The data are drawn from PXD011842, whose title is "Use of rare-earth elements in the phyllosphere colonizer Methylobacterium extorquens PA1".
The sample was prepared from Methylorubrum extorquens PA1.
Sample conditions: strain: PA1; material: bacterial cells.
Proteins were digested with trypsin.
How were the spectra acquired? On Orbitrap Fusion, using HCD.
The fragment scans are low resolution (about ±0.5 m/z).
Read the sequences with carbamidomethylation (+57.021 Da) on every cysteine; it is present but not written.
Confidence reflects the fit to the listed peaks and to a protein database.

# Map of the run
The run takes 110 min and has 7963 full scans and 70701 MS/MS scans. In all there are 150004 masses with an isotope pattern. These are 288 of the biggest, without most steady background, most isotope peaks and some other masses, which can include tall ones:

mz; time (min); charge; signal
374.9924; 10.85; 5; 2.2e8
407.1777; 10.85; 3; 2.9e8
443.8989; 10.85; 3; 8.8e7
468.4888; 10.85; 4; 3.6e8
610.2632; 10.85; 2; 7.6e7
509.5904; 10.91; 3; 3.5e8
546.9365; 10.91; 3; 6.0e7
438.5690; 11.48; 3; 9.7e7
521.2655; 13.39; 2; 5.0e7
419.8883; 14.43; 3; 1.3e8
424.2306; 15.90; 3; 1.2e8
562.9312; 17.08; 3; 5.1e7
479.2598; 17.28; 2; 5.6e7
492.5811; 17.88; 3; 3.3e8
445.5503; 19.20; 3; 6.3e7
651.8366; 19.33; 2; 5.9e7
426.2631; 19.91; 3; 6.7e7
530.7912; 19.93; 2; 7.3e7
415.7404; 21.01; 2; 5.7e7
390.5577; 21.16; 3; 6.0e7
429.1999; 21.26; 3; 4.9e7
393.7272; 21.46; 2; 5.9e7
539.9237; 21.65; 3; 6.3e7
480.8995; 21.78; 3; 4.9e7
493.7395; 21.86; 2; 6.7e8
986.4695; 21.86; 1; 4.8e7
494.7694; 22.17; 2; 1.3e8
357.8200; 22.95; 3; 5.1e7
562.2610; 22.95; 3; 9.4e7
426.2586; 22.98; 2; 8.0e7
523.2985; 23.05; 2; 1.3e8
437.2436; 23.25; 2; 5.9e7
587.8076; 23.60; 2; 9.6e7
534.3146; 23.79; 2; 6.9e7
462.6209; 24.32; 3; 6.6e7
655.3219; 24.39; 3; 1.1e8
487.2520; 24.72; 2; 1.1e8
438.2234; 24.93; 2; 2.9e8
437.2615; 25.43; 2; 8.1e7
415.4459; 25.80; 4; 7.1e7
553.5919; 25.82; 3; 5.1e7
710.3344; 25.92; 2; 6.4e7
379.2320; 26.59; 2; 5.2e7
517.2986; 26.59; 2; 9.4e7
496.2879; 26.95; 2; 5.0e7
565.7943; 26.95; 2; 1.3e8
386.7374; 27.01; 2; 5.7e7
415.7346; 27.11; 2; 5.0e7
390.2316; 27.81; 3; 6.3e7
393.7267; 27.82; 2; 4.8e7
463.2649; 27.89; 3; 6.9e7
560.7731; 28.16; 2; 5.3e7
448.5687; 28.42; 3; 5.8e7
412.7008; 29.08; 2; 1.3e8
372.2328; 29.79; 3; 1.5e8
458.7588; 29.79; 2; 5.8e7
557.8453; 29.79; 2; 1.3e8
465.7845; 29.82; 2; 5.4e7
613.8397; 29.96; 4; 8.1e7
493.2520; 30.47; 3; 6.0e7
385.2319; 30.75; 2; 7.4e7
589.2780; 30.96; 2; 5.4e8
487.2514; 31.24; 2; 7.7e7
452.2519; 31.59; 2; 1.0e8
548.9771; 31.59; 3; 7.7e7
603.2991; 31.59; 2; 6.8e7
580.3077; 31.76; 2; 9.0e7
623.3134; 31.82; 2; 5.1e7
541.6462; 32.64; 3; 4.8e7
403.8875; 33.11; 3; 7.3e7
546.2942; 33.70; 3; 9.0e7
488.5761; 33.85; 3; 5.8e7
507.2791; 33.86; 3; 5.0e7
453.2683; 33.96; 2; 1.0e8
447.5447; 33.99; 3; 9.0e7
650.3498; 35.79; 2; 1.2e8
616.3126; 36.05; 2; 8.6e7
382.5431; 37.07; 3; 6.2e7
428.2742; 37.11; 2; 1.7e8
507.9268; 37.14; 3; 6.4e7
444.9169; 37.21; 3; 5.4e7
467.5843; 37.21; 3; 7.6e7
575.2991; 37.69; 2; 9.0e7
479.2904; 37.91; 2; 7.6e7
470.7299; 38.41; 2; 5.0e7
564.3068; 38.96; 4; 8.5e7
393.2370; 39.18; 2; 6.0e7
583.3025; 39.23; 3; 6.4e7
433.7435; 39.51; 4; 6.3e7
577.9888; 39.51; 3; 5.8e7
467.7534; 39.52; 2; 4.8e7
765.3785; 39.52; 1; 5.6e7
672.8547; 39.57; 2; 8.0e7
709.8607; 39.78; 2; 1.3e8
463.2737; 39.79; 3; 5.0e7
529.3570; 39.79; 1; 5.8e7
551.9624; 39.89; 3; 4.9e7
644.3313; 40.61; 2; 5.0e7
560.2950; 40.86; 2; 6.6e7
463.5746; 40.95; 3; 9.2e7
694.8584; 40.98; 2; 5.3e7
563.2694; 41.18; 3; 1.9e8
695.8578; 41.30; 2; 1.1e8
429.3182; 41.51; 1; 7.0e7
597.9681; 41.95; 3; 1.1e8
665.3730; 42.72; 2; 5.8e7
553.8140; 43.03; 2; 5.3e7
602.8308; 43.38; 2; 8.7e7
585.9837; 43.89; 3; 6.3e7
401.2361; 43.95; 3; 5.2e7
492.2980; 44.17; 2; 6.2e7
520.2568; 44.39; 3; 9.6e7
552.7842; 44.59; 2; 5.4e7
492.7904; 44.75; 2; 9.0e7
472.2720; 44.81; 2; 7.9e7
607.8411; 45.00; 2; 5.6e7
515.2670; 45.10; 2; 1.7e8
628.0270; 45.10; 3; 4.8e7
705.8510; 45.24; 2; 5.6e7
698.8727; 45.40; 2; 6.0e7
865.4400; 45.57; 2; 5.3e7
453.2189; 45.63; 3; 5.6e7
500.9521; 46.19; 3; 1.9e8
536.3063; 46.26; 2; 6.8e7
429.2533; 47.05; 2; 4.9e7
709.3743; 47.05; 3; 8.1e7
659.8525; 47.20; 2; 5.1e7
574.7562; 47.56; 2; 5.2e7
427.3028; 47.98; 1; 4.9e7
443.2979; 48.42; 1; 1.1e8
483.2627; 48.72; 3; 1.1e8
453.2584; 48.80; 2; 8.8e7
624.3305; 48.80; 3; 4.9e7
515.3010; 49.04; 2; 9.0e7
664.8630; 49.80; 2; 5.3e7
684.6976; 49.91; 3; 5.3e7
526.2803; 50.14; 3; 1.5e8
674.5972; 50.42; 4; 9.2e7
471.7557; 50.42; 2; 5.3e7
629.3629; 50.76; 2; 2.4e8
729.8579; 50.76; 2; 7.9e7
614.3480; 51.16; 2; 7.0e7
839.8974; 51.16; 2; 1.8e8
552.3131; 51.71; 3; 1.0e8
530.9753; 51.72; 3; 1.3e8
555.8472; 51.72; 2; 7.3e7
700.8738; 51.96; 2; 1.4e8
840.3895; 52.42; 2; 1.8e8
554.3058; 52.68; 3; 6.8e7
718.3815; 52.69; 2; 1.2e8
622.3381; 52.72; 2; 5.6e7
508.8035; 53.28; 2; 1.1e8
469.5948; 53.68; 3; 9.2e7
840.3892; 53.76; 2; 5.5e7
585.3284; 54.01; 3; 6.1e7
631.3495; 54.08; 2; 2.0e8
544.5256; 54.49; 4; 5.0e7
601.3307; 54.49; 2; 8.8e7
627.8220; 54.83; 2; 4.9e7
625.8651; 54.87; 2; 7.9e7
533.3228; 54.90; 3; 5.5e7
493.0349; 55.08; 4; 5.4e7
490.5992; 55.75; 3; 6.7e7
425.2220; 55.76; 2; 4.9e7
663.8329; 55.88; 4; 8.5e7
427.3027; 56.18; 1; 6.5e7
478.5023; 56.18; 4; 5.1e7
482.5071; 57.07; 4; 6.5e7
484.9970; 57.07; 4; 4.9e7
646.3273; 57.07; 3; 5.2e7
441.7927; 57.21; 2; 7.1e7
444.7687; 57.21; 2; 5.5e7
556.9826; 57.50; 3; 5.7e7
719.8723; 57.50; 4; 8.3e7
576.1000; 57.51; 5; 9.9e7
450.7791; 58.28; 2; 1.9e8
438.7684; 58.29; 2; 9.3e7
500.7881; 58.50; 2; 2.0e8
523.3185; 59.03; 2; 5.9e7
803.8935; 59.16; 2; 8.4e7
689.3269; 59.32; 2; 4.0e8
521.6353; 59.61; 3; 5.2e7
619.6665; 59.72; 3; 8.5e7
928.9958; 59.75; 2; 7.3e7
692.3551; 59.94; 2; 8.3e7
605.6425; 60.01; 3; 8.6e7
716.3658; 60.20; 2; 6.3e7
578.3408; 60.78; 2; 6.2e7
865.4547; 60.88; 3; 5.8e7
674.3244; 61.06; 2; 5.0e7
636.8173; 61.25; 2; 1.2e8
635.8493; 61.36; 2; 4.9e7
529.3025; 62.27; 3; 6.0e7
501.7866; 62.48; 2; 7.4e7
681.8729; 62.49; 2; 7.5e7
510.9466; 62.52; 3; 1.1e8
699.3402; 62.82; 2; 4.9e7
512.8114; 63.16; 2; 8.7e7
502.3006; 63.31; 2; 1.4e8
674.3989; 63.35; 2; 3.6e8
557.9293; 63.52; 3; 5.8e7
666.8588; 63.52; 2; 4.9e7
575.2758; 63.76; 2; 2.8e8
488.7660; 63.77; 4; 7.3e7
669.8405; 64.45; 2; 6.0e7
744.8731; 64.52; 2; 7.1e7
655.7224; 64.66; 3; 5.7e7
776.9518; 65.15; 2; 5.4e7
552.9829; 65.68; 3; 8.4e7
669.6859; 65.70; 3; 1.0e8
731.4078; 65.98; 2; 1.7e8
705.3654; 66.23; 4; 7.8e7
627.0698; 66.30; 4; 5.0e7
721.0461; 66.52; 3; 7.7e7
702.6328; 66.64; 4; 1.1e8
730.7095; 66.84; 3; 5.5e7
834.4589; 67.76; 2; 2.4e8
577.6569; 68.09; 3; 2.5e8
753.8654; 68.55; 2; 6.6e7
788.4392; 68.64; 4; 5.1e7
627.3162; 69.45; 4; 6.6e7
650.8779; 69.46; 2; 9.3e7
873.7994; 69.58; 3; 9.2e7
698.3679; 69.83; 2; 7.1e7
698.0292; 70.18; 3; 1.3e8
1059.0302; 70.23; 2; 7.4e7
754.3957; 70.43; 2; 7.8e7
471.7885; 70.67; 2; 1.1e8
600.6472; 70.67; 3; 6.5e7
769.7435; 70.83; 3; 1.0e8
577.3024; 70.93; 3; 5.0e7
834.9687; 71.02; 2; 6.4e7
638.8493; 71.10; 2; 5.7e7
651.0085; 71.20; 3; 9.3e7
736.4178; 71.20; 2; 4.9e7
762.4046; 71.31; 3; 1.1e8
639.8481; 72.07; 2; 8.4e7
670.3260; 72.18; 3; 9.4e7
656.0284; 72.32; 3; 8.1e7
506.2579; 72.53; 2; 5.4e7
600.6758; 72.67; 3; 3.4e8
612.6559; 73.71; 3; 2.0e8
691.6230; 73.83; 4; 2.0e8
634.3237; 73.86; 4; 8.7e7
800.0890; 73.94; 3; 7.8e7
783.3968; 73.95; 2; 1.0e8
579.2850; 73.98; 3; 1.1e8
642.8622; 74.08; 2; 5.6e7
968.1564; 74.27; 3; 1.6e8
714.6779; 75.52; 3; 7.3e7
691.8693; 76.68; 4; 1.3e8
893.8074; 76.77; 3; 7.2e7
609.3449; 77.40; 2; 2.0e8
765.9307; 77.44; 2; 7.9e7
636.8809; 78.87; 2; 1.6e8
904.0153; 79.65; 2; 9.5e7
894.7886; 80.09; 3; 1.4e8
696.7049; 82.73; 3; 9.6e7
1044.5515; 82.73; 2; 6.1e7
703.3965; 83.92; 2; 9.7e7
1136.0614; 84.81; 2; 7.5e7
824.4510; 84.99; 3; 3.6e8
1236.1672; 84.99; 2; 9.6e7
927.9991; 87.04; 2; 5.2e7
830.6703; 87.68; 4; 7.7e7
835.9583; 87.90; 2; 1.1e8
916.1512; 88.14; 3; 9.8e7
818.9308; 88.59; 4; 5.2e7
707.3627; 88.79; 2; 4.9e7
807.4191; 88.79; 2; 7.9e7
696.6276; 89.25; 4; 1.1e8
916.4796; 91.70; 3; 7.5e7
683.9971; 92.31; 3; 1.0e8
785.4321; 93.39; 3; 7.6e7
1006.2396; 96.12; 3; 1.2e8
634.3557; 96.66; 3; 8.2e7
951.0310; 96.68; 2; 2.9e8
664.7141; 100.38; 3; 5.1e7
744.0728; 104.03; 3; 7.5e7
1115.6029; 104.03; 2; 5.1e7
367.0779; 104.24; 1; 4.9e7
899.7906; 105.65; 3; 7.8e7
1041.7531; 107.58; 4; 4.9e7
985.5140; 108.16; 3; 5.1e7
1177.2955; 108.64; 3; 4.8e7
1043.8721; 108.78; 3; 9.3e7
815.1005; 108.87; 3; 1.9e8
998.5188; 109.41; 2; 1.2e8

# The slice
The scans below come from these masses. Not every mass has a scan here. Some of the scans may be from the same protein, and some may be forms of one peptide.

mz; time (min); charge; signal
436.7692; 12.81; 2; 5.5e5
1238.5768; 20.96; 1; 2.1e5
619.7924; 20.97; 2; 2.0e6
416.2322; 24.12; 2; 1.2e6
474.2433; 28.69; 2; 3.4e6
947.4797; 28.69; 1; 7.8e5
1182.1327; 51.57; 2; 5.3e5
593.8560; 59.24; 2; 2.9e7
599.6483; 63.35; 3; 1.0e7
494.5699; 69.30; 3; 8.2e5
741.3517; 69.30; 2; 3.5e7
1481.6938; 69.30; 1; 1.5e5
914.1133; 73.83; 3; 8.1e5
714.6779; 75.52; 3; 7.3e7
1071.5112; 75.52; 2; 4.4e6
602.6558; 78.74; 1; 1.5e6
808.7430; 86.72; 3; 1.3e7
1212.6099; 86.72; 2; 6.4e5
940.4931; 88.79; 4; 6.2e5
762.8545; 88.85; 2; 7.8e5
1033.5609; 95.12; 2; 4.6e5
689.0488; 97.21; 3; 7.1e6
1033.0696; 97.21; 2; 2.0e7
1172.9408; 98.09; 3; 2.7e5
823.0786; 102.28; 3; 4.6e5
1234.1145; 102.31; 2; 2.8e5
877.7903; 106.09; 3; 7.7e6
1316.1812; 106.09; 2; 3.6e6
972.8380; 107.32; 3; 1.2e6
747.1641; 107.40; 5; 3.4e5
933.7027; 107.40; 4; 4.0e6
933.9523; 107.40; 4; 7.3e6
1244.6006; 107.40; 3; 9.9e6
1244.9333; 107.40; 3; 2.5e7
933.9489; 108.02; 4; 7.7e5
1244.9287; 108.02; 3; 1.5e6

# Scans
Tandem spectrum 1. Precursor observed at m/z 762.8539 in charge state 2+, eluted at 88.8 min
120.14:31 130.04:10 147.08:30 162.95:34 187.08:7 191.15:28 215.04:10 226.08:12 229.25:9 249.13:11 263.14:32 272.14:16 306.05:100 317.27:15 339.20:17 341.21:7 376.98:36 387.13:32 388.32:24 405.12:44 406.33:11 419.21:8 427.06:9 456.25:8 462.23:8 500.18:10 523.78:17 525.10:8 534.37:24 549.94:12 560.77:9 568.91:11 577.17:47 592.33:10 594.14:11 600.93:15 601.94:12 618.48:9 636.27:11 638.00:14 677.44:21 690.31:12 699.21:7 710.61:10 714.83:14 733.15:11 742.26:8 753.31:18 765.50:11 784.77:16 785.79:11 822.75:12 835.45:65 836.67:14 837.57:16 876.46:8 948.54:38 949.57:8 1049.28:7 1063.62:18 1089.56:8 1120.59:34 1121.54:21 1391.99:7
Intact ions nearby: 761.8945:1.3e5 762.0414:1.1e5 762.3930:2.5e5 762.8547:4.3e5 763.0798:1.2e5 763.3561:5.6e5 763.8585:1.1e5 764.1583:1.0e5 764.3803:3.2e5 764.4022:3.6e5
Top hit: [Carbamyl]-FDVGDLASCEAGIK
ID confidence: fairly confident
Source protein: Acetoacetyl-CoA reductase (phbB, A0A1S1P0X8, Methylorubrum extorquens)
Peak assignments: y1 at 147.08, y3 at 317.27, y6 at 677.44, y8 at 835.45, y9 at 948.54, y10 at 1063.62, y11 at 1120.59, y11^2 at 560.77, b1 at 191.15, b2 at 306.05, b3 at 405.12, b4 at 462.23, b5 at 577.17, b6 at 690.31, y1-NH3 at 130.04, b3-H2O at 387.13, a1 at 162.95, a3 at 376.98, imm F at 120.14, y9 M+1 at 949.57, y11 M+1 at 1121.54

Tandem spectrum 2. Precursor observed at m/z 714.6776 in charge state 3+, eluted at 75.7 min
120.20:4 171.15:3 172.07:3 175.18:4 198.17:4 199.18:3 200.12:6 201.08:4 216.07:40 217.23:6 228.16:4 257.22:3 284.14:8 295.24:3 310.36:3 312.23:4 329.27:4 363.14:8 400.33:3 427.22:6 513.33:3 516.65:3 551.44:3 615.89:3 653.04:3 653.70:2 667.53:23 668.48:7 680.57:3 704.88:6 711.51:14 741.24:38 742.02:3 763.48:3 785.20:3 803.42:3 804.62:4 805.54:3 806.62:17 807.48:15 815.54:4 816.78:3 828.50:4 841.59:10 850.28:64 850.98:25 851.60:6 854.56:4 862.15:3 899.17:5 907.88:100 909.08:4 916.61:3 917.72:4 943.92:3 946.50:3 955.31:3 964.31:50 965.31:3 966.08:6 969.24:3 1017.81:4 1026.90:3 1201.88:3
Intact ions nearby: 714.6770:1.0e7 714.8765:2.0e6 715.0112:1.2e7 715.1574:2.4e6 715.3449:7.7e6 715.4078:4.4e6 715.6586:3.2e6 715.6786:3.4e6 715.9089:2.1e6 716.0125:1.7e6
Top hit: TNLDSMFTCTRPLIEGMR
ID confidence: confident
Source protein: Acetoacetyl-CoA reductase (phbB, A0A1S1P0X8, Methylorubrum extorquens)
Peak assignments: y1 at 175.18, y3 at 363.14, y7 at 815.54, y11^2 at 667.53, y12^2 at 741.24, y13^2 at 806.62, y14^2 at 850.28, y15^2 at 907.88, y16^2 at 964.31, b2 at 216.07, b3 at 329.27, b2-H2O at 198.17, b3-NH3 at 312.23, b4-NH3 at 427.22, imm F at 120.20

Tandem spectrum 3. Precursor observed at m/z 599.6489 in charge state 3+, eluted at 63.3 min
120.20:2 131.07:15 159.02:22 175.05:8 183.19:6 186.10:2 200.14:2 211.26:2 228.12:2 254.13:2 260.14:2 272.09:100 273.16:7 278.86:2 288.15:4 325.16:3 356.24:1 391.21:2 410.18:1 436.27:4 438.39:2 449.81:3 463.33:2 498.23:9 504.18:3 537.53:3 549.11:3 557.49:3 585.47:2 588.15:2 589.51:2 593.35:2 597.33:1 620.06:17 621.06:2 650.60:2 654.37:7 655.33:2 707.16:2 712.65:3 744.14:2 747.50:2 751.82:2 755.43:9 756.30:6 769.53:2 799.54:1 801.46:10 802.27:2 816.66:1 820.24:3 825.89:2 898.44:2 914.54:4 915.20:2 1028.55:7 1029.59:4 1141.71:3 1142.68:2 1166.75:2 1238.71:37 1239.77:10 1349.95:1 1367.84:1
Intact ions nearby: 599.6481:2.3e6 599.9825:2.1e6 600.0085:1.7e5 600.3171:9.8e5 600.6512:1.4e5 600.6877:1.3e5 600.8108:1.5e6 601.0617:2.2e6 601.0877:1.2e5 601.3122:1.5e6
Top hit: SAEPLNLFGVPERDPR
ID confidence: confident
Source protein: Uncharacterized protein (KEC54_16800, A0AAX3W9V3, Methylorubrum extorquens)
Peak assignments: y1 at 175.05, y2 at 272.09, y11^2 at 650.60, y13^2 at 755.43, y14^2 at 820.24, b2 at 159.02, b3 at 288.15, b5 at 498.23, b10 at 1028.55, y5-H2O at 654.37, a2 at 131.07, y5-H2O M+1 at 655.33, b10 M+1 at 1029.59

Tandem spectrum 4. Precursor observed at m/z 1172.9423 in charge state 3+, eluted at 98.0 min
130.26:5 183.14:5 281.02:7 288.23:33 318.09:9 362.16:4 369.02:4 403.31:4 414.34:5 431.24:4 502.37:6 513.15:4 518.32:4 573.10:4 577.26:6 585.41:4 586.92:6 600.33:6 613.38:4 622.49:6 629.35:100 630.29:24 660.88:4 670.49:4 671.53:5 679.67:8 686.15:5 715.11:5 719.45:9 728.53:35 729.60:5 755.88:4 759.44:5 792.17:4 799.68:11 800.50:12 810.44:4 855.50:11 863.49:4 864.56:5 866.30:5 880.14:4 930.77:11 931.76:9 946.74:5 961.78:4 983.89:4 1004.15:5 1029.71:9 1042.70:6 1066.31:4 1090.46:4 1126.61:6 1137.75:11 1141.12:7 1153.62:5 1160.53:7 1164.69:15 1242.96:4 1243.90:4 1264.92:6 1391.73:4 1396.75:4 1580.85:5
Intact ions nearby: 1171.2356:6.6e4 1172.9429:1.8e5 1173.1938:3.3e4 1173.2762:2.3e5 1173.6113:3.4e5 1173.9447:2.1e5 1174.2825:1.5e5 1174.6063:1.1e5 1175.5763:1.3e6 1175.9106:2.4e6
Top hit: ALAQESASKGVTVNVVAPGYIATEMVMAVPEDIR
ID confidence: fairly confident
Source protein: Acetoacetyl-CoA reductase (phbB, A0A1S1P0X8, Methylorubrum extorquens)
Peak assignments: y2 at 288.23, y3 at 403.31, y5 at 629.35, y6 at 728.53, y7 at 799.68, y8 at 930.77, y9 at 1029.71, y10 at 1160.53, y17^2 at 946.74, b6 at 600.33, b7 at 671.53, b11 at 1042.70, b13 at 1242.96, b12-NH3 at 1126.61, b15-H2O^2 at 719.45, y5 M+1 at 630.29, y6 M+1 at 729.60, b13 M+1 at 1243.90

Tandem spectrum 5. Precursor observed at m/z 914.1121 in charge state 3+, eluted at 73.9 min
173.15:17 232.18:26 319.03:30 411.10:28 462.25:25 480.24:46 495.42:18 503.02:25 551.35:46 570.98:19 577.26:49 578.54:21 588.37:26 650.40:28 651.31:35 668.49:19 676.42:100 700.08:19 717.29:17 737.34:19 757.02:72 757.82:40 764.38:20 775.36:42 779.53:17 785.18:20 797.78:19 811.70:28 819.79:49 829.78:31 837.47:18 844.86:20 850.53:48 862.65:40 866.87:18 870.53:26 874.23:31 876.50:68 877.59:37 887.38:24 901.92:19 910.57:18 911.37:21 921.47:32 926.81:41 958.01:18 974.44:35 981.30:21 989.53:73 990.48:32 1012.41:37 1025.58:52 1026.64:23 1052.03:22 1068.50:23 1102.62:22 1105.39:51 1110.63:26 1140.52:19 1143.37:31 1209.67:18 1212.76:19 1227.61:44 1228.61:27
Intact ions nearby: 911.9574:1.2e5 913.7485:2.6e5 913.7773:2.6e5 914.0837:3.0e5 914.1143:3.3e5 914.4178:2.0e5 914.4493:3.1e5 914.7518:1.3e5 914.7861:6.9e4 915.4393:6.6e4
Top hit: RGGEIYSYVDSPAGGQIITVVDDDGR isolated at M+1
ID confidence: tentative
Source protein: OmpA-like domain-containing protein (TK0001_0452, A0A2N9AI71, Methylorubrum extorquens), if the peptide is right
Peak assignments: y2 at 232.18, y4 at 462.25, y5 at 577.26, y7 at 775.36, y8 at 876.50, y9 at 989.53, y10 at 1102.62, y15^2 at 757.02, b9 at 1025.58, b10 at 1140.52, b10^2 at 570.98, b11 at 1227.61, b16^2 at 819.79, y11-H2O at 1212.76, b11-H2O at 1209.67, y9^2 or b5-H2O at 495.42, b6 or y6 at 676.42, y8 M+1 at 877.59, y9 M+1 at 990.48, b9 M+1 at 1026.64, b11 M+1 at 1228.61

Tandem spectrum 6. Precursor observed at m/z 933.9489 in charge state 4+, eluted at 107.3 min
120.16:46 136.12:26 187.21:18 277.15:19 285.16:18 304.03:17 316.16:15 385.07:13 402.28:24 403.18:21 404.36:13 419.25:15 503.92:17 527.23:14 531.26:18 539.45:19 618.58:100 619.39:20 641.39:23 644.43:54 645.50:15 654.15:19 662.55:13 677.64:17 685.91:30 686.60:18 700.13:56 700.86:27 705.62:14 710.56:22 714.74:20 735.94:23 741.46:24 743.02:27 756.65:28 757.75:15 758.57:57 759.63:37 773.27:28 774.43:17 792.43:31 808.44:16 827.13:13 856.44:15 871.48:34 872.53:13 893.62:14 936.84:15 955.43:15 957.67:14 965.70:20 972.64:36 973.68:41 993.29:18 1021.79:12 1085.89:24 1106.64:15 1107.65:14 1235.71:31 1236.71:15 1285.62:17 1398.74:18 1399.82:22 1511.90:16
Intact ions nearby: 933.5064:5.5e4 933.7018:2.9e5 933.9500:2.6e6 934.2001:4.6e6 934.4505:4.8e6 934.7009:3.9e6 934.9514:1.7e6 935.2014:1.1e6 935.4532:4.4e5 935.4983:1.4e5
Top hit: LGEADEIAHAVEYLASDEAGFVN[Deamidated]GSTLTINGGQHFV
ID confidence: tentative
Close rivals: LGEADEIAHAVEYLASDEAGFVNGSTLTIN[Deamidated]GGQHFV - doubtful
Source protein: Acetoacetyl-CoA reductase (phbB, A0A1S1P0X8, Methylorubrum extorquens)
Peak assignments (top candidate): y3 at 402.28, y6 at 644.43, y7 at 758.57, y8 at 871.48, y9 at 972.64, y15^2 at 773.27, b11 at 1106.64, b12 at 1235.71, b12^2 at 618.58, b13 at 1398.74, b13^2 at 700.13, b14 at 1511.90, b14^2 at 756.65, b18^2 at 957.67, b19^2 at 993.29, b20^2 at 1021.79, y7-NH3 at 741.46, imm F at 120.16, imm Y at 136.12, y6 M+1 at 645.50, y8 M+1 at 872.53, b12 M+1 at 1236.71

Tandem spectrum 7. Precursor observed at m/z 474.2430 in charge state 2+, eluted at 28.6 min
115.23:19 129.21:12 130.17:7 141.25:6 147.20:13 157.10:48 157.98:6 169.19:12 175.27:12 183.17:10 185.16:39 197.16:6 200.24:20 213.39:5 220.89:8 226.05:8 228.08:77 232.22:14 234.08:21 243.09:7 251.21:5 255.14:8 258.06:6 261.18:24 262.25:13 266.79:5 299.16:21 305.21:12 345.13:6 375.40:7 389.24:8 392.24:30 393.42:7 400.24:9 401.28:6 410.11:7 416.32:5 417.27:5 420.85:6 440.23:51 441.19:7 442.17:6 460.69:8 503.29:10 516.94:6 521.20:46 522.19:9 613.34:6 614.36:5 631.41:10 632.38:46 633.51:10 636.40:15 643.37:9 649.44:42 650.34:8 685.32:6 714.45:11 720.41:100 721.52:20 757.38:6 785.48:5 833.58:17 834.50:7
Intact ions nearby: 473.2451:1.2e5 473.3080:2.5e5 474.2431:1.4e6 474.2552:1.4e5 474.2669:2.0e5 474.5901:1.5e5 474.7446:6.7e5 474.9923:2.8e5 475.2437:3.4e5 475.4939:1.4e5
Top hit: [Carbamyl]-ALAQESASK
ID confidence: fairly confident
Source protein: Acetoacetyl-CoA reductase (phbB, A0A1S1P0X8, Methylorubrum extorquens)
Peak assignments: y1 at 147.20, y2 at 234.08, y3 at 305.21, y4 at 392.24, y5 at 521.20, y5^2 at 261.18, y6 at 649.44, y7 at 720.41, y8 at 833.58, y8^2 at 417.27, b1 at 115.23, b2 at 228.08, b3 at 299.16, b6 at 643.37, b7 at 714.45, y1-H2O at 129.21, y5-H2O at 503.29, y6-H2O at 631.41, b4-NH3 at 410.11, a2 at 200.24, y4 M+1 at 393.42, y5 M+1 at 522.19, y6 M+1 at 650.34, y7 M+1 at 721.52, y8 M+1 at 834.50

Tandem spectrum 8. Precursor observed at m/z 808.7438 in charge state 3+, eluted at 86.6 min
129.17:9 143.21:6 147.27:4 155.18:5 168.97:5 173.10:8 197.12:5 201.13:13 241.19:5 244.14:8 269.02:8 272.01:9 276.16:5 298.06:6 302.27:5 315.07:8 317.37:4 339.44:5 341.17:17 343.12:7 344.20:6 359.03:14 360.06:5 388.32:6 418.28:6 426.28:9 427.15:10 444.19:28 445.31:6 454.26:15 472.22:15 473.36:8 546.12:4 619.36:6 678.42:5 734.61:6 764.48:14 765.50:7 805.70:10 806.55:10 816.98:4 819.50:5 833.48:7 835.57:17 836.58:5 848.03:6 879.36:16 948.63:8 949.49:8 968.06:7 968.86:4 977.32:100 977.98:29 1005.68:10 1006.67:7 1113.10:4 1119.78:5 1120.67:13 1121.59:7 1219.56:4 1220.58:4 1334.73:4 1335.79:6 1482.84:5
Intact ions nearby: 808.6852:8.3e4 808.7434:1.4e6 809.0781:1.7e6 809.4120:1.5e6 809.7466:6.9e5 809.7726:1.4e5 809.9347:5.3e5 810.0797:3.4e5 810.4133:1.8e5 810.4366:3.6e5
Against scan 1, this peptide measures about 899.52 Da heavier. Shared peaks include that scan's y1, y3, y8, y9 and y11.
Top hit: AETGIPVFKFDVGDLASCEAGIK
ID confidence: confident
Source protein: Acetoacetyl-CoA reductase (phbB, A0A1S1P0X8, Methylorubrum extorquens)
Peak assignments: y1 at 147.27, y3 at 317.37, y4 at 388.32, y6^2 at 339.44, y7 at 764.48, y8 at 835.57, y8^2 at 418.28, y9 at 948.63, y11 at 1120.67, y12 at 1219.56, y13 at 1334.73, y15^2 at 805.70, y16^2 at 879.36, y18^2 at 977.32, b2 at 201.13, b3 at 302.27, b4 at 359.03, b5 at 472.22, b10^2 at 546.12, y1-H2O at 129.17, y18-H2O^2 at 968.06, b4-H2O at 341.17, b5-H2O at 454.26, a2 at 173.10, y7 M+1 at 765.50, y8 M+1 at 836.58, y11 M+1 at 1121.59, y12 M+1 at 1220.58

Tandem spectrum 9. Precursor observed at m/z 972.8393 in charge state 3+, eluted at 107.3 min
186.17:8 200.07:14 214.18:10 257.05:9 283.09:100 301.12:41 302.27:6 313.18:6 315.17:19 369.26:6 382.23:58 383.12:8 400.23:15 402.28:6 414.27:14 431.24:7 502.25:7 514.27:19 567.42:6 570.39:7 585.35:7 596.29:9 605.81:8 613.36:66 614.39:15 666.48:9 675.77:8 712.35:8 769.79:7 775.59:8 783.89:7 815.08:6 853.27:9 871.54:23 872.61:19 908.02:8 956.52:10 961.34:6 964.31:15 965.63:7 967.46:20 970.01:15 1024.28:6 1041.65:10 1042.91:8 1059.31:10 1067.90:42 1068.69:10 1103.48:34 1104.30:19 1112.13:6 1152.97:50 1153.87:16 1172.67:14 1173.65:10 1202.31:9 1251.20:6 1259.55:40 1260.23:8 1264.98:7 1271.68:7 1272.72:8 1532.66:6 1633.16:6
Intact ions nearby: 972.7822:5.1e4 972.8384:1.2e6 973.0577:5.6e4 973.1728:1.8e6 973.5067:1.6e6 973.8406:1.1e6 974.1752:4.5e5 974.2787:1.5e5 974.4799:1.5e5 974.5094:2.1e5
Top hit: [Carbamyl]-GVTVNVVAPGYIATEMVMAVPEDIRNK
ID confidence: tentative
Source protein: Acetoacetyl-CoA reductase (phbB, A0A1S1P0X8, Methylorubrum extorquens), if the peptide is right
Peak assignments: y7 at 871.54, y9 at 1041.65, y10 at 1172.67, y11 at 1271.68, y19^2 at 1067.90, y20^2 at 1103.48, y21^2 at 1152.97, y22^2 at 1202.31, y23^2 at 1259.55, b2 at 200.07, b3 at 301.12, b4 at 400.23, b5 at 514.27, b6 at 613.36, b7 at 712.35, b3-H2O at 283.09, b4-H2O at 382.23, b6-NH3 at 596.29, a6 at 585.35, b4-H2O M+1 at 383.12, b6 M+1 at 614.39, y10 M+1 at 1173.65

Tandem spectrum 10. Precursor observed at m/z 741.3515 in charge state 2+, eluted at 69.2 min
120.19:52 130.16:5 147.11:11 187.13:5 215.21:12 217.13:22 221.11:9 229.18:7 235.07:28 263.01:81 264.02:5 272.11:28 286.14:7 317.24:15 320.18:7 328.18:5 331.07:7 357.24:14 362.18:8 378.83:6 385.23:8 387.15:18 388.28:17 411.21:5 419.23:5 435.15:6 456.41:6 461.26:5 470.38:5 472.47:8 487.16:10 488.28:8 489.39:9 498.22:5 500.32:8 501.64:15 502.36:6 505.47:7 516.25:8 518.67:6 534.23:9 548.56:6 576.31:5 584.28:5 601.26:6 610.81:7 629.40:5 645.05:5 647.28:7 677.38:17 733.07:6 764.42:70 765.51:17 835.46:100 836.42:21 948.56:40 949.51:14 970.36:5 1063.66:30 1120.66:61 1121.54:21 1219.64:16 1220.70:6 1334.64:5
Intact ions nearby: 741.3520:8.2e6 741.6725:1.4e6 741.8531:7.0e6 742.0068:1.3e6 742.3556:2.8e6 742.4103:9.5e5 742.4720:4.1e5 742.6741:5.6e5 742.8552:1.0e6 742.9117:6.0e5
Compared with scan 1, this peptide measures about 43.00 Da lighter. Recurring here: that scan's y1, y3, y6, y8, y9, y10 and y11. Shifted by that mass: that scan's b2 to 263.01, b3 to 362.18, b4 to 419.23, b5 to 534.23, b6 to 647.28.
Top hit: FDVGDLASCEAGIK
ID confidence: confident
Source protein: Acetoacetyl-CoA reductase (phbB, A0A1S1P0X8, Methylorubrum extorquens)
Peak assignments: y1 at 147.11, y3 at 317.24, y4 at 388.28, y6 at 677.38, y7 at 764.42, y8 at 835.46, y9 at 948.56, y10 at 1063.66, y11 at 1120.66, y12 at 1219.64, y13 at 1334.64, b2 at 263.01, b3 at 362.18, b4 at 419.23, b5 at 534.23, b6 at 647.28, y1-NH3 at 130.16, y5-NH3 at 500.32, b5-H2O at 516.25, b6-H2O at 629.40, a2 at 235.07, y7 M+1 at 765.51, y8 M+1 at 836.42, y9 M+1 at 949.51, y11 M+1 at 1121.54, y12 M+1 at 1220.70

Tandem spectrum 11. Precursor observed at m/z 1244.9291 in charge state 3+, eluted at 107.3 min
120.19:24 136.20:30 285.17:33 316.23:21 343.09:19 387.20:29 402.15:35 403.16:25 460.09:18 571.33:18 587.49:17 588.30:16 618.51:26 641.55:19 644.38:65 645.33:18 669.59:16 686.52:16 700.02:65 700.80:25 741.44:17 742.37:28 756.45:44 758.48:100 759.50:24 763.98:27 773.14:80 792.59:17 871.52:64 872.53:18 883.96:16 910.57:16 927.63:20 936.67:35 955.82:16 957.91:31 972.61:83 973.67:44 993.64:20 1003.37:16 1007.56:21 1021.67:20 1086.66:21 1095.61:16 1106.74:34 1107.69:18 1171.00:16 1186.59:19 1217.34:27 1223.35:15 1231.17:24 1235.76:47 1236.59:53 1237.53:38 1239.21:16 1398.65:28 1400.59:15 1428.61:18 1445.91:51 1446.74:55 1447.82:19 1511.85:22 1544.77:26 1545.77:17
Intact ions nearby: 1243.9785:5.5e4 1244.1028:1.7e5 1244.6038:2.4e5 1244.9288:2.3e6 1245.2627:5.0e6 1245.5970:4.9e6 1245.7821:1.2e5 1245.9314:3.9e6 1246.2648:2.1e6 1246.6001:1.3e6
Top hit: LGEADEIAHAVEYLASDEAGFVN[Deamidated]GSTLTINGGQHFV
ID confidence: tentative
Close rivals: LGEADEIAHAVEYLASDEAGFVNGSTLTIN[Deamidated]GGQHFV - doubtful
Source protein: Acetoacetyl-CoA reductase (phbB, A0A1S1P0X8, Methylorubrum extorquens), if the peptide is right
Peak assignments (top candidate): y3 at 402.15, y5 at 587.49, y6 at 644.38, y7 at 758.48, y8 at 871.52, y9 at 972.61, y11 at 1186.59, y14 at 1445.91, y15 at 1544.77, y15^2 at 773.14, y18^2 at 910.57, b9 at 936.67, b10 at 1007.56, b11 at 1106.74, b12 at 1235.76, b12^2 at 618.51, b13 at 1398.65, b13^2 at 700.02, b14 at 1511.85, b14^2 at 756.45, b18^2 at 957.91, b20^2 at 1021.67, y7-NH3 at 741.44, precursor-H2O^3 at 1239.21, imm F at 120.19, imm Y at 136.20, y6 M+1 at 645.33, y7 M+1 at 759.50, y8 M+1 at 872.53, y9 M+1 at 973.67, b11 M+1 at 1107.69, y14 M+1 at 1446.74, y15 M+1 at 1545.77

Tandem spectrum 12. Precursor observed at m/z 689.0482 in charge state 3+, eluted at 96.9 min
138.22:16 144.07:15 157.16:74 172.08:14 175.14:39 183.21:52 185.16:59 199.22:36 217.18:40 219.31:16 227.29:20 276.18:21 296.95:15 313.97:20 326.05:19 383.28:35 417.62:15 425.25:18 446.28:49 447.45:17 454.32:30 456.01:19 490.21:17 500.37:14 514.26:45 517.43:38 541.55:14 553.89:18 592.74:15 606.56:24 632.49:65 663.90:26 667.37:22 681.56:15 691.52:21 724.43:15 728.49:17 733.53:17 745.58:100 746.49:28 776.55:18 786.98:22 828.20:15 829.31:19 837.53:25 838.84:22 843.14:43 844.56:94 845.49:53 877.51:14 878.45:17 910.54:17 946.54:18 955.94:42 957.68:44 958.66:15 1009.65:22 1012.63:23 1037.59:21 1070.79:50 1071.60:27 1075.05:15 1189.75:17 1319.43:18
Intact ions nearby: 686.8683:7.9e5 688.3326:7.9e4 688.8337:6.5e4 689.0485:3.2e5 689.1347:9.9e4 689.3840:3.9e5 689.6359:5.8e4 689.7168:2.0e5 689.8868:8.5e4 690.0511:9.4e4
Top hit: AIEAELGPIDVLVNNAGITR
ID confidence: fairly confident
Close rivals: AIEAEVGPIDILVNNAGITR - doubtful
Source protein: Acetoacetyl-CoA reductase (phbB, A0A1S1P0X8, Methylorubrum extorquens)
Peak assignments (top candidate): y1 at 175.14, y2 at 276.18, y4 at 446.28, y5 at 517.43, y7 at 745.58, y8 at 844.56, y9 at 957.68, y13^2 at 691.52, y15^2 at 776.55, b2 at 185.16, b5 at 514.26, b10 at 1009.65, y5-NH3 at 500.37, y7-NH3 at 728.49, a2 or y1-H2O at 157.16, y4 M+1 at 447.45, y7 M+1 at 746.49, y8 M+1 at 845.49, y9 M+1 at 958.66

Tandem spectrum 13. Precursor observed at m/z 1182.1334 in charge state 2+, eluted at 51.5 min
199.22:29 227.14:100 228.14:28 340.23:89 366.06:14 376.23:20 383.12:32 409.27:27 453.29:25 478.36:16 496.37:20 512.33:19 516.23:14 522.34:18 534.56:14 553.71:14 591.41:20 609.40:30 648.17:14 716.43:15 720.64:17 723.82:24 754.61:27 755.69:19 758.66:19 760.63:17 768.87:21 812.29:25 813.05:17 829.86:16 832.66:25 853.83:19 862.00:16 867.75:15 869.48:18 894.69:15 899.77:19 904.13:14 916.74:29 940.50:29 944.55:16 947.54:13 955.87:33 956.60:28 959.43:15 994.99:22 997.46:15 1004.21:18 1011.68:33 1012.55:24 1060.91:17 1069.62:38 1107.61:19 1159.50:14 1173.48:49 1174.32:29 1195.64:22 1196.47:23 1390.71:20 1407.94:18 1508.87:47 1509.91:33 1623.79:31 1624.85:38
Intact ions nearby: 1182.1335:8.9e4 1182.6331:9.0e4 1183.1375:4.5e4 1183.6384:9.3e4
Top hit: IIIISSINGQKGQAGQ[Deamidated]TNYSAAK
ID confidence: doubtful
Close rivals: IIIISSINGQKGQAGQTN[Deamidated]YSAAK - doubtful; IIIISSIN[Deamidated]GQKGQAGQTNYSAAK - doubtful
Source protein: Acetoacetyl-CoA reductase (phbB, A0A1S1P0X8, Methylorubrum extorquens), if the peptide is right
Peak assignments (top candidate): y4 at 376.23, y7 at 754.61, y9 at 940.50, y10 at 1011.68, y12 at 1196.47, y16 at 1623.79, y19^2 at 955.87, b2 at 227.14, b3 at 340.23, b4 at 453.29, b6-H2O at 609.40, b9-NH3 at 894.69, a2 at 199.22, a5 at 512.33, b5-H2O or y5-NH3 at 522.34, precursor-H2O^2 at 1173.48, y10 M+1 at 1012.55, y16 M+1 at 1624.85

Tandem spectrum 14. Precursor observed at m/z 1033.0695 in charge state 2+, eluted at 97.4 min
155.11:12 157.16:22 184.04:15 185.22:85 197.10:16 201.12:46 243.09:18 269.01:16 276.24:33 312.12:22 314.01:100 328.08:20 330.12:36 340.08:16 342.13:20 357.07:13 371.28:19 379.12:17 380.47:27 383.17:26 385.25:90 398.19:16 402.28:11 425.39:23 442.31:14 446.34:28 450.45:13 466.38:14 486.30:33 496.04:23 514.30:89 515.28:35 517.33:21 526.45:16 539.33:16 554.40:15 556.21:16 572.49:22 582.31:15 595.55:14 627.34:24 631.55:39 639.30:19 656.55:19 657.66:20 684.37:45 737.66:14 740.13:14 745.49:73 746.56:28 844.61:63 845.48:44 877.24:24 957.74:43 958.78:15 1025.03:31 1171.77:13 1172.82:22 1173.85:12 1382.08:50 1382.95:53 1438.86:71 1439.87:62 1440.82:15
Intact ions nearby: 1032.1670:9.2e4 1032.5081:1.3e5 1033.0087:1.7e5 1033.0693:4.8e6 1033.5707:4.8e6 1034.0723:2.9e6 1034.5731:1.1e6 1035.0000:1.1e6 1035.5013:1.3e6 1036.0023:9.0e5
The same neutral mass as scan 12, at another charge and at about the same time. Shared peaks include scan 12's b2, b5, y2, y4, y5, y7, y8 and y9.
Top hit: AIEAELGPIDVLVNNAGITR
ID confidence: confident
Source protein: Acetoacetyl-CoA reductase (phbB, A0A1S1P0X8, Methylorubrum extorquens)
Peak assignments: y2 at 276.24, y4 at 446.34, y5 at 517.33, y6 at 631.55, y7 at 745.49, y8 at 844.61, y9 at 957.74, y11 at 1171.77, y14 at 1438.86, b2 at 185.22, b4 at 385.25, b5 at 514.30, b6 at 627.34, b7 at 684.37, y3-H2O at 371.28, a5 at 486.30, a2 or y1-H2O at 157.16, b5 M+1 at 515.28, y7 M+1 at 746.56, y8 M+1 at 845.48, y9 M+1 at 958.78, y14 M+1 at 1439.87

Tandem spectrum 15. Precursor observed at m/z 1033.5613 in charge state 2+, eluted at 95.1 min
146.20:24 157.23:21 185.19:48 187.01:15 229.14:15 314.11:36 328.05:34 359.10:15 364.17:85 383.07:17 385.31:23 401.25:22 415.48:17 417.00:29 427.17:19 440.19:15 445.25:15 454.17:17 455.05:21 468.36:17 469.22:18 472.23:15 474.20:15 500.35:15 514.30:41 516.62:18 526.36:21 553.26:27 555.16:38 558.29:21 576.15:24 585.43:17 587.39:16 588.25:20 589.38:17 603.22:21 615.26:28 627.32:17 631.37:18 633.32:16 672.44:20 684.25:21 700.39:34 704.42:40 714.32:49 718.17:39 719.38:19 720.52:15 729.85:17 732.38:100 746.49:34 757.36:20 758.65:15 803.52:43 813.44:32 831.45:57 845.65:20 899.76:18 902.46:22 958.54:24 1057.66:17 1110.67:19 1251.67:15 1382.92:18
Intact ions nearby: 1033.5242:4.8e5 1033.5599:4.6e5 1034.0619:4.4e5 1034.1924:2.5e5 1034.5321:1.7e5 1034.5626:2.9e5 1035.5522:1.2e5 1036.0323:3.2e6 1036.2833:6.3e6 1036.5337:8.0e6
Compared with scan 14, this peptide measures about 0.98 Da heavier. Shared peaks include scan 14's b2, b4, b5, b6 and y6.
Top hit: AIEAELGPIDVLVN[Deamidated]NAGITR
ID confidence: fairly confident
Close rivals: AIEAELGPIDVLVNN[Deamidated]AGITR - doubtful
Source protein: Acetoacetyl-CoA reductase (phbB, A0A1S1P0X8, Methylorubrum extorquens)
Peak assignments (top candidate): y6 at 631.37, y7 at 746.49, y9 at 958.54, y10 at 1057.66, y13 at 1382.92, b2 at 185.19, b3 at 314.11, b4 at 385.31, b5 at 514.30, b6 at 627.32, y5-NH3 at 500.35, a2 at 157.23

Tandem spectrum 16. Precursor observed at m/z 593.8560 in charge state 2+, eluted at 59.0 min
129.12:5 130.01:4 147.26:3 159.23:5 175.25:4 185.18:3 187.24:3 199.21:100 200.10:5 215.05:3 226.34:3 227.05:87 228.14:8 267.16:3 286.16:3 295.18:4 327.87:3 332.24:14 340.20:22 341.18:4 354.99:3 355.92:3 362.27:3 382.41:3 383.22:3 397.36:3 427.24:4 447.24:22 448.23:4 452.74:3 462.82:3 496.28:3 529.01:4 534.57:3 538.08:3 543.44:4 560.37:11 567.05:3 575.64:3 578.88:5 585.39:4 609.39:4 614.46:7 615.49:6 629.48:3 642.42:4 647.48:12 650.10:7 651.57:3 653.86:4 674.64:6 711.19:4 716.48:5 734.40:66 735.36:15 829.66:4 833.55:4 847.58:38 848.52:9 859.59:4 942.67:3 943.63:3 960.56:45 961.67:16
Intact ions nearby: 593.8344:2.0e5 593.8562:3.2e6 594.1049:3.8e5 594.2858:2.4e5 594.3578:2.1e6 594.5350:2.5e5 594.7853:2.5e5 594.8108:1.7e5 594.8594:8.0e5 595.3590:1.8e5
Top hit: IIIISSIN[Deamidated]GQK
ID confidence: confident
Source protein: Acetoacetyl-CoA reductase (phbB, A0A1S1P0X8, Methylorubrum extorquens)
Peak assignments: y1 at 147.26, y3 at 332.24, y4 at 447.24, y5 at 560.37, y6 at 647.48, y7 at 734.40, y8 at 847.58, y9 at 960.56, b2 at 227.05, b3 at 340.20, y1-H2O at 129.12, y7-H2O at 716.48, y9-NH3 at 943.63, b6-H2O at 609.39, a2 at 199.21, y4 M+1 at 448.23, y7 M+1 at 735.36, y8 M+1 at 848.52, y9 M+1 at 961.67

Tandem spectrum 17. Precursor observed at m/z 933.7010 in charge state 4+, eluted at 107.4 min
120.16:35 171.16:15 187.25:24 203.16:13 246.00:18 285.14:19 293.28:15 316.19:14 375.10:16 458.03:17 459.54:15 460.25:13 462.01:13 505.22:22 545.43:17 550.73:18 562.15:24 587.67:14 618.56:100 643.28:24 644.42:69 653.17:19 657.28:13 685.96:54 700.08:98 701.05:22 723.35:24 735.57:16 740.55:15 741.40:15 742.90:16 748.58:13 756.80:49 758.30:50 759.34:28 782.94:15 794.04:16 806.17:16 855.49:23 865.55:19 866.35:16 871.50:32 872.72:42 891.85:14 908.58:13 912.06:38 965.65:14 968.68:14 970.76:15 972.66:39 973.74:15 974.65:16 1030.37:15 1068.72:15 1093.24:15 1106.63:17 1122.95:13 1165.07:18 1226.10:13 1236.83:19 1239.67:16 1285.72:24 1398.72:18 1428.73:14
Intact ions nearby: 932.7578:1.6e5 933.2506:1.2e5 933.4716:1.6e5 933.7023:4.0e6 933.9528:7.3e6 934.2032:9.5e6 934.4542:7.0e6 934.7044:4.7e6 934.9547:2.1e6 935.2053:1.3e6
Top hit: LGEADEIAHAVEYLASDEAGFVNGSTLTINGGQHFV
ID confidence: fairly confident
Source protein: Acetoacetyl-CoA reductase (phbB, A0A1S1P0X8, Methylorubrum extorquens)
Peak assignments: y6 at 644.42, y7 at 758.30, y8 at 871.50, y9 at 972.66, y19^2 at 974.65, b2 at 171.16, b11 at 1106.63, b12^2 at 618.56, b13^2 at 700.08, b14^2 at 756.80, y7-NH3 at 741.40, y19-H2O^2 at 965.65, b13 or y27^2 at 1398.72, imm F at 120.16, y7 M+1 at 759.34, y9 M+1 at 973.74

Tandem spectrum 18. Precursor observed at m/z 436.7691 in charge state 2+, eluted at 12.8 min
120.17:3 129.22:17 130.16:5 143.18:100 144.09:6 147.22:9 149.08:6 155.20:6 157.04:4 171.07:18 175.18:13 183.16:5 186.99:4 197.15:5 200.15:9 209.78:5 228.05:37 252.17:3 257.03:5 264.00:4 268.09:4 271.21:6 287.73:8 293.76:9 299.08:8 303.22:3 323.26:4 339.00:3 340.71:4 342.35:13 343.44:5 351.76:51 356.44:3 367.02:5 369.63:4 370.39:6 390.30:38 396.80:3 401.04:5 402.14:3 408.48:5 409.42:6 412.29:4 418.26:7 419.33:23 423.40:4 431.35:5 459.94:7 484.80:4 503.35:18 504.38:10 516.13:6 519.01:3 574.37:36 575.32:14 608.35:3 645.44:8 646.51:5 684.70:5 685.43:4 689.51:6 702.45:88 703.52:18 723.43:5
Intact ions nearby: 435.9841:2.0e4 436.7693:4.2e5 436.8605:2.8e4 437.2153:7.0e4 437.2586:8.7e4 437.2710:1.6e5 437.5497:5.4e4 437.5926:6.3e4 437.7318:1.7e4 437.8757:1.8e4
Top hit: GIGAAISKR
ID confidence: confident
Source protein: Acetoacetyl-CoA reductase (phbB, A0A1S1P0X8, Methylorubrum extorquens)
Peak assignments: y1 at 175.18, y2 at 303.22, y3 at 390.30, y4 at 503.35, y5 at 574.37, y6 at 645.44, y7 at 702.45, y7^2 at 351.76, b2 at 171.07, b3 at 228.05, b4 at 299.08, y7-NH3 at 685.43, a2 at 143.18, a3 at 200.15, a4 at 271.21, y5 M+1 at 575.32, y7 M+1 at 703.52

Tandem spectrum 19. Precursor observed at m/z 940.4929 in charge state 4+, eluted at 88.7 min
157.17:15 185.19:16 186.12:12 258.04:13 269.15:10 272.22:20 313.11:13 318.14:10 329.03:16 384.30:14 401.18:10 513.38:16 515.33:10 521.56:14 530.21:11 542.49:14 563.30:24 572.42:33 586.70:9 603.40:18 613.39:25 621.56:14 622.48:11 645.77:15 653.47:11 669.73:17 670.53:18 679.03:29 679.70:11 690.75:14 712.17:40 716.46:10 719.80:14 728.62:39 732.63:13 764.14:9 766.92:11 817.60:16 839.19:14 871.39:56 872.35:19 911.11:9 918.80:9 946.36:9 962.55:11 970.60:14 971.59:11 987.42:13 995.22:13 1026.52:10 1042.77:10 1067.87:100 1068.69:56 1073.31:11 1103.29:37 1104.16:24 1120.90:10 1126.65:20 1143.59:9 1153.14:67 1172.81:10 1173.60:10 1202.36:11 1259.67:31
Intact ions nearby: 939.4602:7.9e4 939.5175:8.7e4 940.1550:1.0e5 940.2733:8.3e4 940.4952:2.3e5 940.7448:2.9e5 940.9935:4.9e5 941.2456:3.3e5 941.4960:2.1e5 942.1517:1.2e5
Relative to scan 4, the neutral mass is about 242.14 Da heavier. Shared peaks include that scan's b11. Moved by the same mass, divided by the ion's charge: scan 4's y2 to 530.21 (y4 here), y5 to 871.39 (y7 here), y6 to 970.60 (y8 here), y8 to 1172.81 (y10 here), y17^2 to 1067.87 (y19^2 here).
Top hit: ALAQESASKGVTVNVVAPGYIATEMVMAVPEDIRNK
ID confidence: fairly confident
Source protein: Acetoacetyl-CoA reductase (phbB, A0A1S1P0X8, Methylorubrum extorquens)
Peak assignments: y4 at 530.21, y7 at 871.39, y8 at 970.60, y10 at 1172.81, y19^2 at 1067.87, y19^3 at 712.17, y20^2 at 1103.29, y22^2 at 1202.36, b2 at 185.19, b4 at 384.30, b5 at 513.38, b11 at 1042.77, b12 at 1143.59, b12^2 at 572.42, b14^2 at 679.03, b15^2 at 728.62, b7-H2O at 653.47, b12-NH3 at 1126.65, a2 at 157.17, y7 M+1 at 872.35, y8 M+1 at 971.59

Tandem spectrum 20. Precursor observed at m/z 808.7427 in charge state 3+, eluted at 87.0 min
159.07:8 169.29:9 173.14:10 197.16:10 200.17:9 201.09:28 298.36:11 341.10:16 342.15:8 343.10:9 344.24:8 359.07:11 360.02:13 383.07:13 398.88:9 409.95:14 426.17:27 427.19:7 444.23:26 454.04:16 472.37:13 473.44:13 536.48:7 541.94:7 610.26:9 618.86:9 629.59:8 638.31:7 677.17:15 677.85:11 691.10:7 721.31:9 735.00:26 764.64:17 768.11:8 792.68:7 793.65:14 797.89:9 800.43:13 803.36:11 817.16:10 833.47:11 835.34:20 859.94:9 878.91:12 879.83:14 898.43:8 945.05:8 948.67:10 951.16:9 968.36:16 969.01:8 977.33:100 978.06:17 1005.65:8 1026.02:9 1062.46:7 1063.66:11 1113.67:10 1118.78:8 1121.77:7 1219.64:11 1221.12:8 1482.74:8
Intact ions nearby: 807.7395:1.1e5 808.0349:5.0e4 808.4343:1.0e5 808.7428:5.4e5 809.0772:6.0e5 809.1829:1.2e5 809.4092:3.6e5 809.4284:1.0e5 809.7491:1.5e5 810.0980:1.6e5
The same precursor as scan 8 and at about the same time. Recurring here: scan 8's b2, b4, y8, y9, y12, y16^2 and y18^2.
Top hit: AETGIPVFKFDVGDLASCEAGIK
ID confidence: confident
Source protein: Acetoacetyl-CoA reductase (phbB, A0A1S1P0X8, Methylorubrum extorquens)
Peak assignments: y3^2 at 159.07, y6 at 677.17, y8 at 835.34, y9 at 948.67, y10 at 1063.66, y12 at 1219.64, y12^2 at 610.26, y16^2 at 878.91, y18^2 at 977.33, b2 at 201.09, b4 at 359.07, b4-H2O at 341.10, a2 at 173.14, a5 at 444.23, b5 or b9^2 at 472.37

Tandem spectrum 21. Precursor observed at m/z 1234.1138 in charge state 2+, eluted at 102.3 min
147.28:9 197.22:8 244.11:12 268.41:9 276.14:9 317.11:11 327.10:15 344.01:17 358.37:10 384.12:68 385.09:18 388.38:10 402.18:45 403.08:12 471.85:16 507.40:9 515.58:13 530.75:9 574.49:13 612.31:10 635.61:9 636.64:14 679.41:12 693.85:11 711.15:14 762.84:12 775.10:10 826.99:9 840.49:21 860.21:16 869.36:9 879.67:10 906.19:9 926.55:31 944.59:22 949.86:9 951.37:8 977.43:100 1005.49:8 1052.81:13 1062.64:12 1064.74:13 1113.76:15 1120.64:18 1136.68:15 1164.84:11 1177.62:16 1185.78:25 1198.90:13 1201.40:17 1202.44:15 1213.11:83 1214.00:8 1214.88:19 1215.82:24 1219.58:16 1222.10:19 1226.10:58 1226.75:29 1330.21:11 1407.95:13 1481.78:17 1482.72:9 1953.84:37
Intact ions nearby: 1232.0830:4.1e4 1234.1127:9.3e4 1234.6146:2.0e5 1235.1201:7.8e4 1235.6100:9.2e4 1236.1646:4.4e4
Relative to scan 8, this peptide measures about 43.00 Da heavier. The peaks in common include scan 8's y1, y4, y11, y12 and y18^2. Moved by the same mass: scan 8's b2 to 244.11, b4 to 402.18.
Top hit: [Carbamyl]-AETGIPVFKFDVGDLASCEAGIK
ID confidence: fairly confident
Source protein: Acetoacetyl-CoA reductase (phbB, A0A1S1P0X8, Methylorubrum extorquens)
Peak assignments: y1 at 147.28, y4 at 388.38, y11 at 1120.64, y12 at 1219.58, y14 at 1481.78, y18^2 at 977.43, b2 at 244.11, b4 at 402.18, b6 at 612.31, b3-H2O at 327.10, b4-H2O at 384.12, b8-H2O at 840.49, y3 or a3 at 317.11, precursor-NH3^2 at 1226.10, b4-H2O M+1 at 385.09, b4 M+1 at 403.08, y14 M+1 at 1482.72

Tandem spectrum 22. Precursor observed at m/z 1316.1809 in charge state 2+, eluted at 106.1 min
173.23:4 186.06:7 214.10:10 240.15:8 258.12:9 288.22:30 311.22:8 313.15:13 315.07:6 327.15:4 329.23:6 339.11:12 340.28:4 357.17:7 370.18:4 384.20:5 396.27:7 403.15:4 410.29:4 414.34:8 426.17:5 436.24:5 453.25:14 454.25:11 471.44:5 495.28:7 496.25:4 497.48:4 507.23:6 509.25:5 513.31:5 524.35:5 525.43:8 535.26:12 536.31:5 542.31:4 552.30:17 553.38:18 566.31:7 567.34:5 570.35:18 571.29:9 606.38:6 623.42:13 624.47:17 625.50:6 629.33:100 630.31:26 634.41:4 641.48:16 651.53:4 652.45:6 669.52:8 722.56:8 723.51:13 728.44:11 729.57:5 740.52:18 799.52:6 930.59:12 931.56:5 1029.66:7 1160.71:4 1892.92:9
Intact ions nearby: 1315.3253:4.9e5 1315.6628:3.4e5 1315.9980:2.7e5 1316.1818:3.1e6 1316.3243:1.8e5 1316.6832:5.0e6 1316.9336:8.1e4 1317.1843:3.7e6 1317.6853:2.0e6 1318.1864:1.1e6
Relative to scan 4, this peptide measures about 885.46 Da lighter. Shared peaks include scan 4's y2, y3, y5, y6, y7, y8 and y10. Shifted by that mass: that scan's b13 to 357.17 (b4 here).
Top hit: GVTVNVVAPGYIATEMVMAVPEDIR
ID confidence: confident
Source protein: Acetoacetyl-CoA reductase (phbB, A0A1S1P0X8, Methylorubrum extorquens)
Peak assignments: y2 at 288.22, y3 at 403.15, y5 at 629.33, y6 at 728.44, y7 at 799.52, y8 at 930.59, y10 at 1160.71, b3 at 258.12, b4 at 357.17, b5 at 471.44, b6 at 570.35, b7 at 669.52, b8 at 740.52, b3-H2O at 240.15, b4-H2O at 339.11, b5-H2O at 453.25, b6-H2O at 552.30, b6-NH3 at 553.38, b7-H2O at 651.53, b7-NH3 at 652.45, b8-NH3 at 723.51, a4 at 329.23, a6 at 542.31, a7 at 641.48, y5 M+1 at 630.31, y6 M+1 at 729.57, y8 M+1 at 931.56

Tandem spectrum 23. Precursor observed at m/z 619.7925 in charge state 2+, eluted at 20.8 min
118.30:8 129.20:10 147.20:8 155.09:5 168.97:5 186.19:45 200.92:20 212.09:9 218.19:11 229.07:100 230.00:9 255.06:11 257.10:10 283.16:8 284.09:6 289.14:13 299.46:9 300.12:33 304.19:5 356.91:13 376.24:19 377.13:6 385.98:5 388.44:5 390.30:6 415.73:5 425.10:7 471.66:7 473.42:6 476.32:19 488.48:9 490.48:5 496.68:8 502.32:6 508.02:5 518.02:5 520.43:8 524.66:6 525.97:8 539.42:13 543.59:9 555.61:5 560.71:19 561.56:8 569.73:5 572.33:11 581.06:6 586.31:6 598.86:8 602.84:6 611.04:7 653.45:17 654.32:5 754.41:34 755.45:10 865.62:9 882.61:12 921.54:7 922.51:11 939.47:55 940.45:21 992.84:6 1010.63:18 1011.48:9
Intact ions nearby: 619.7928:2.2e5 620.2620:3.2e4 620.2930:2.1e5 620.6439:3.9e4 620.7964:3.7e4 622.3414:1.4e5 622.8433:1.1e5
Top hit: [Carbamyl]-GQAGQTNYSAAK
ID confidence: fairly confident
Source protein: Acetoacetyl-CoA reductase (phbB, A0A1S1P0X8, Methylorubrum extorquens)
Peak assignments: y1 at 147.20, y2 at 218.19, y3 at 289.14, y4 at 376.24, y5 at 539.42, y6 at 653.45, y7 at 754.41, y8 at 882.61, y9 at 939.47, y10 at 1010.63, y11^2 at 569.73, b2 at 229.07, b3 at 300.12, b6 at 586.31, y1-H2O at 129.20, y9-H2O at 921.54, b2-NH3 at 212.09, b3-NH3 at 283.16, y9-NH3 or a9 at 922.51, precursor-H2O^2 at 611.04, y4 M+1 at 377.13, y6 M+1 at 654.32, y7 M+1 at 755.45, y9 M+1 at 940.45, y10 M+1 at 1011.48

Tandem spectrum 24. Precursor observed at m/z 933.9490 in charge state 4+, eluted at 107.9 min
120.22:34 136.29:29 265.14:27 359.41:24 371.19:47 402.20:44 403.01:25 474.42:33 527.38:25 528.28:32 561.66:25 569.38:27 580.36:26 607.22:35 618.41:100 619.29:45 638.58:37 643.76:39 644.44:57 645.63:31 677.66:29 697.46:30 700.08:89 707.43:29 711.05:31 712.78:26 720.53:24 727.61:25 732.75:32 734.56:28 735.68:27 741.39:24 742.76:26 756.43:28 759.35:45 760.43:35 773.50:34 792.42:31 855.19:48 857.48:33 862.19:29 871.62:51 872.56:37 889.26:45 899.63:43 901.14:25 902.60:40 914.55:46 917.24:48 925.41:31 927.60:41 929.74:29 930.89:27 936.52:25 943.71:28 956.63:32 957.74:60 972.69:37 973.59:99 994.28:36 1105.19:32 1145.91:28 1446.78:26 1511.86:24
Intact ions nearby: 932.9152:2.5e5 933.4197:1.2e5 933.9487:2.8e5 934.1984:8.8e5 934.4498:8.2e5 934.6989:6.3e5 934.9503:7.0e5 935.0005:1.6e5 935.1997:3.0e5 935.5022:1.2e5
Relative to scan 17, the neutral mass is about 0.99 Da heavier. The peaks in common include that scan's b12^2, b13^2, b14^2 and y6.
Top hit: LGEADEIAHAVEYLASDEAGFVNGSTLTIN[Deamidated]GGQHFV
ID confidence: fairly confident
Source protein: Acetoacetyl-CoA reductase (phbB, A0A1S1P0X8, Methylorubrum extorquens)
Peak assignments: y2 at 265.14, y3 at 402.20, y6 at 644.44, y7 at 759.35, y9 at 973.59, b4 at 371.19, b9 at 936.52, b12^2 at 618.41, b13^2 at 700.08, b14 at 1511.86, b14^2 at 756.43, b18^2 at 957.74, y5-H2O at 569.38, y7-H2O at 741.39, precursor-H2O^4 at 929.74, imm F at 120.22, imm Y at 136.29, y6 M+1 at 645.63

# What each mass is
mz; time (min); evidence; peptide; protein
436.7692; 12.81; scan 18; GIGAAISKR; phbB
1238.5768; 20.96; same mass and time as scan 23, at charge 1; [Carbamyl]-GQAGQTNYSAAK; phbB
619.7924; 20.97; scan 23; [Carbamyl]-GQAGQTNYSAAK; phbB
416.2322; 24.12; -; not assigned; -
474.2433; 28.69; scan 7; [Carbamyl]-ALAQESASK; phbB
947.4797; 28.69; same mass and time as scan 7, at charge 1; [Carbamyl]-ALAQESASK; phbB
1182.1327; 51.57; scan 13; IIIISSINGQKGQAGQ[Deamidated]TNYSAAK (only a guess); phbB, if the peptide is right
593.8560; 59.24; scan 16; IIIISSIN[Deamidated]GQK; phbB
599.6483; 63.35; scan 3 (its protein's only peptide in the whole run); SAEPLNLFGVPERDPR; Uncharacterized protein (A0AAX3W9V3) (rests on one peptide)
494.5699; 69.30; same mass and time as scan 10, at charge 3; FDVGDLASCEAGIK; phbB
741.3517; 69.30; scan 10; FDVGDLASCEAGIK; phbB
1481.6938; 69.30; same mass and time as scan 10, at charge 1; FDVGDLASCEAGIK; phbB
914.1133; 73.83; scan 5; RGGEIYSYVDSPAGGQIITVVDDDGR isolated at M+1 (only a guess); OmpA-like domain-containing protein (A0A2N9AI71), if the peptide is right
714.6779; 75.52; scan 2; TNLDSMFTCTRPLIEGMR; phbB
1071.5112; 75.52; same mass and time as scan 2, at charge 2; TNLDSMFTCTRPLIEGMR; phbB
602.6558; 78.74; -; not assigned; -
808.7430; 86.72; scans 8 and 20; AETGIPVFKFDVGDLASCEAGIK; phbB
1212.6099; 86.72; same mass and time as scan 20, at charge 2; AETGIPVFKFDVGDLASCEAGIK; phbB
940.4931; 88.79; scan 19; ALAQESASKGVTVNVVAPGYIATEMVMAVPEDIRNK; phbB
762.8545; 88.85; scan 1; [Carbamyl]-FDVGDLASCEAGIK; phbB
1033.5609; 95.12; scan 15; AIEAELGPIDVLVN[Deamidated]NAGITR (site uncertain); phbB
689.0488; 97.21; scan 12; AIEAELGPIDVLVNNAGITR; phbB
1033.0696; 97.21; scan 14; AIEAELGPIDVLVNNAGITR; phbB
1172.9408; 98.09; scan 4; ALAQESASKGVTVNVVAPGYIATEMVMAVPEDIR; phbB
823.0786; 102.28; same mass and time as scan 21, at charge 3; [Carbamyl]-AETGIPVFKFDVGDLASCEAGIK; phbB
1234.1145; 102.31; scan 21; [Carbamyl]-AETGIPVFKFDVGDLASCEAGIK; phbB
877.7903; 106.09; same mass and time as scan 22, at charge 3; GVTVNVVAPGYIATEMVMAVPEDIR; phbB
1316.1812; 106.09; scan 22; GVTVNVVAPGYIATEMVMAVPEDIR; phbB
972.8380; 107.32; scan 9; [Carbamyl]-GVTVNVVAPGYIATEMVMAVPEDIRNK (only a guess); phbB, if the peptide is right
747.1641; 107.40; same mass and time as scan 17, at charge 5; LGEADEIAHAVEYLASDEAGFVNGSTLTINGGQHFV; phbB
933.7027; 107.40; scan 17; LGEADEIAHAVEYLASDEAGFVNGSTLTINGGQHFV; phbB
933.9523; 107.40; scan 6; LGEADEIAHAVEYLASDEAGFVN[Deamidated]GSTLTINGGQHFV (site uncertain); phbB
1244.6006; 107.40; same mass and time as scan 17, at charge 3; LGEADEIAHAVEYLASDEAGFVNGSTLTINGGQHFV; phbB
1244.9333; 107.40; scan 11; LGEADEIAHAVEYLASDEAGFVN[Deamidated]GSTLTINGGQHFV (uncertain); phbB, if the peptide is right
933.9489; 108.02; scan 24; LGEADEIAHAVEYLASDEAGFVNGSTLTIN[Deamidated]GGQHFV; phbB
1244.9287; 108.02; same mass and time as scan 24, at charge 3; LGEADEIAHAVEYLASDEAGFVNGSTLTIN[Deamidated]GGQHFV; phbB

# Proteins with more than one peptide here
- Scans 1, 2, 4, 6, 7, 8, 10, 12, 14, 15, 16, 17, 18, 19, 20, 21, 22, 23 and 24: 12 peptides of Acetoacetyl-CoA reductase (phbB, A0A1S1P0X8, Methylorubrum extorquens). These scans cover residues 15-23, 47-89, 107-124, 131-153, 162-197 and 207-242 of its 242 residues. Scans 9, 11 and 13 may belong here too.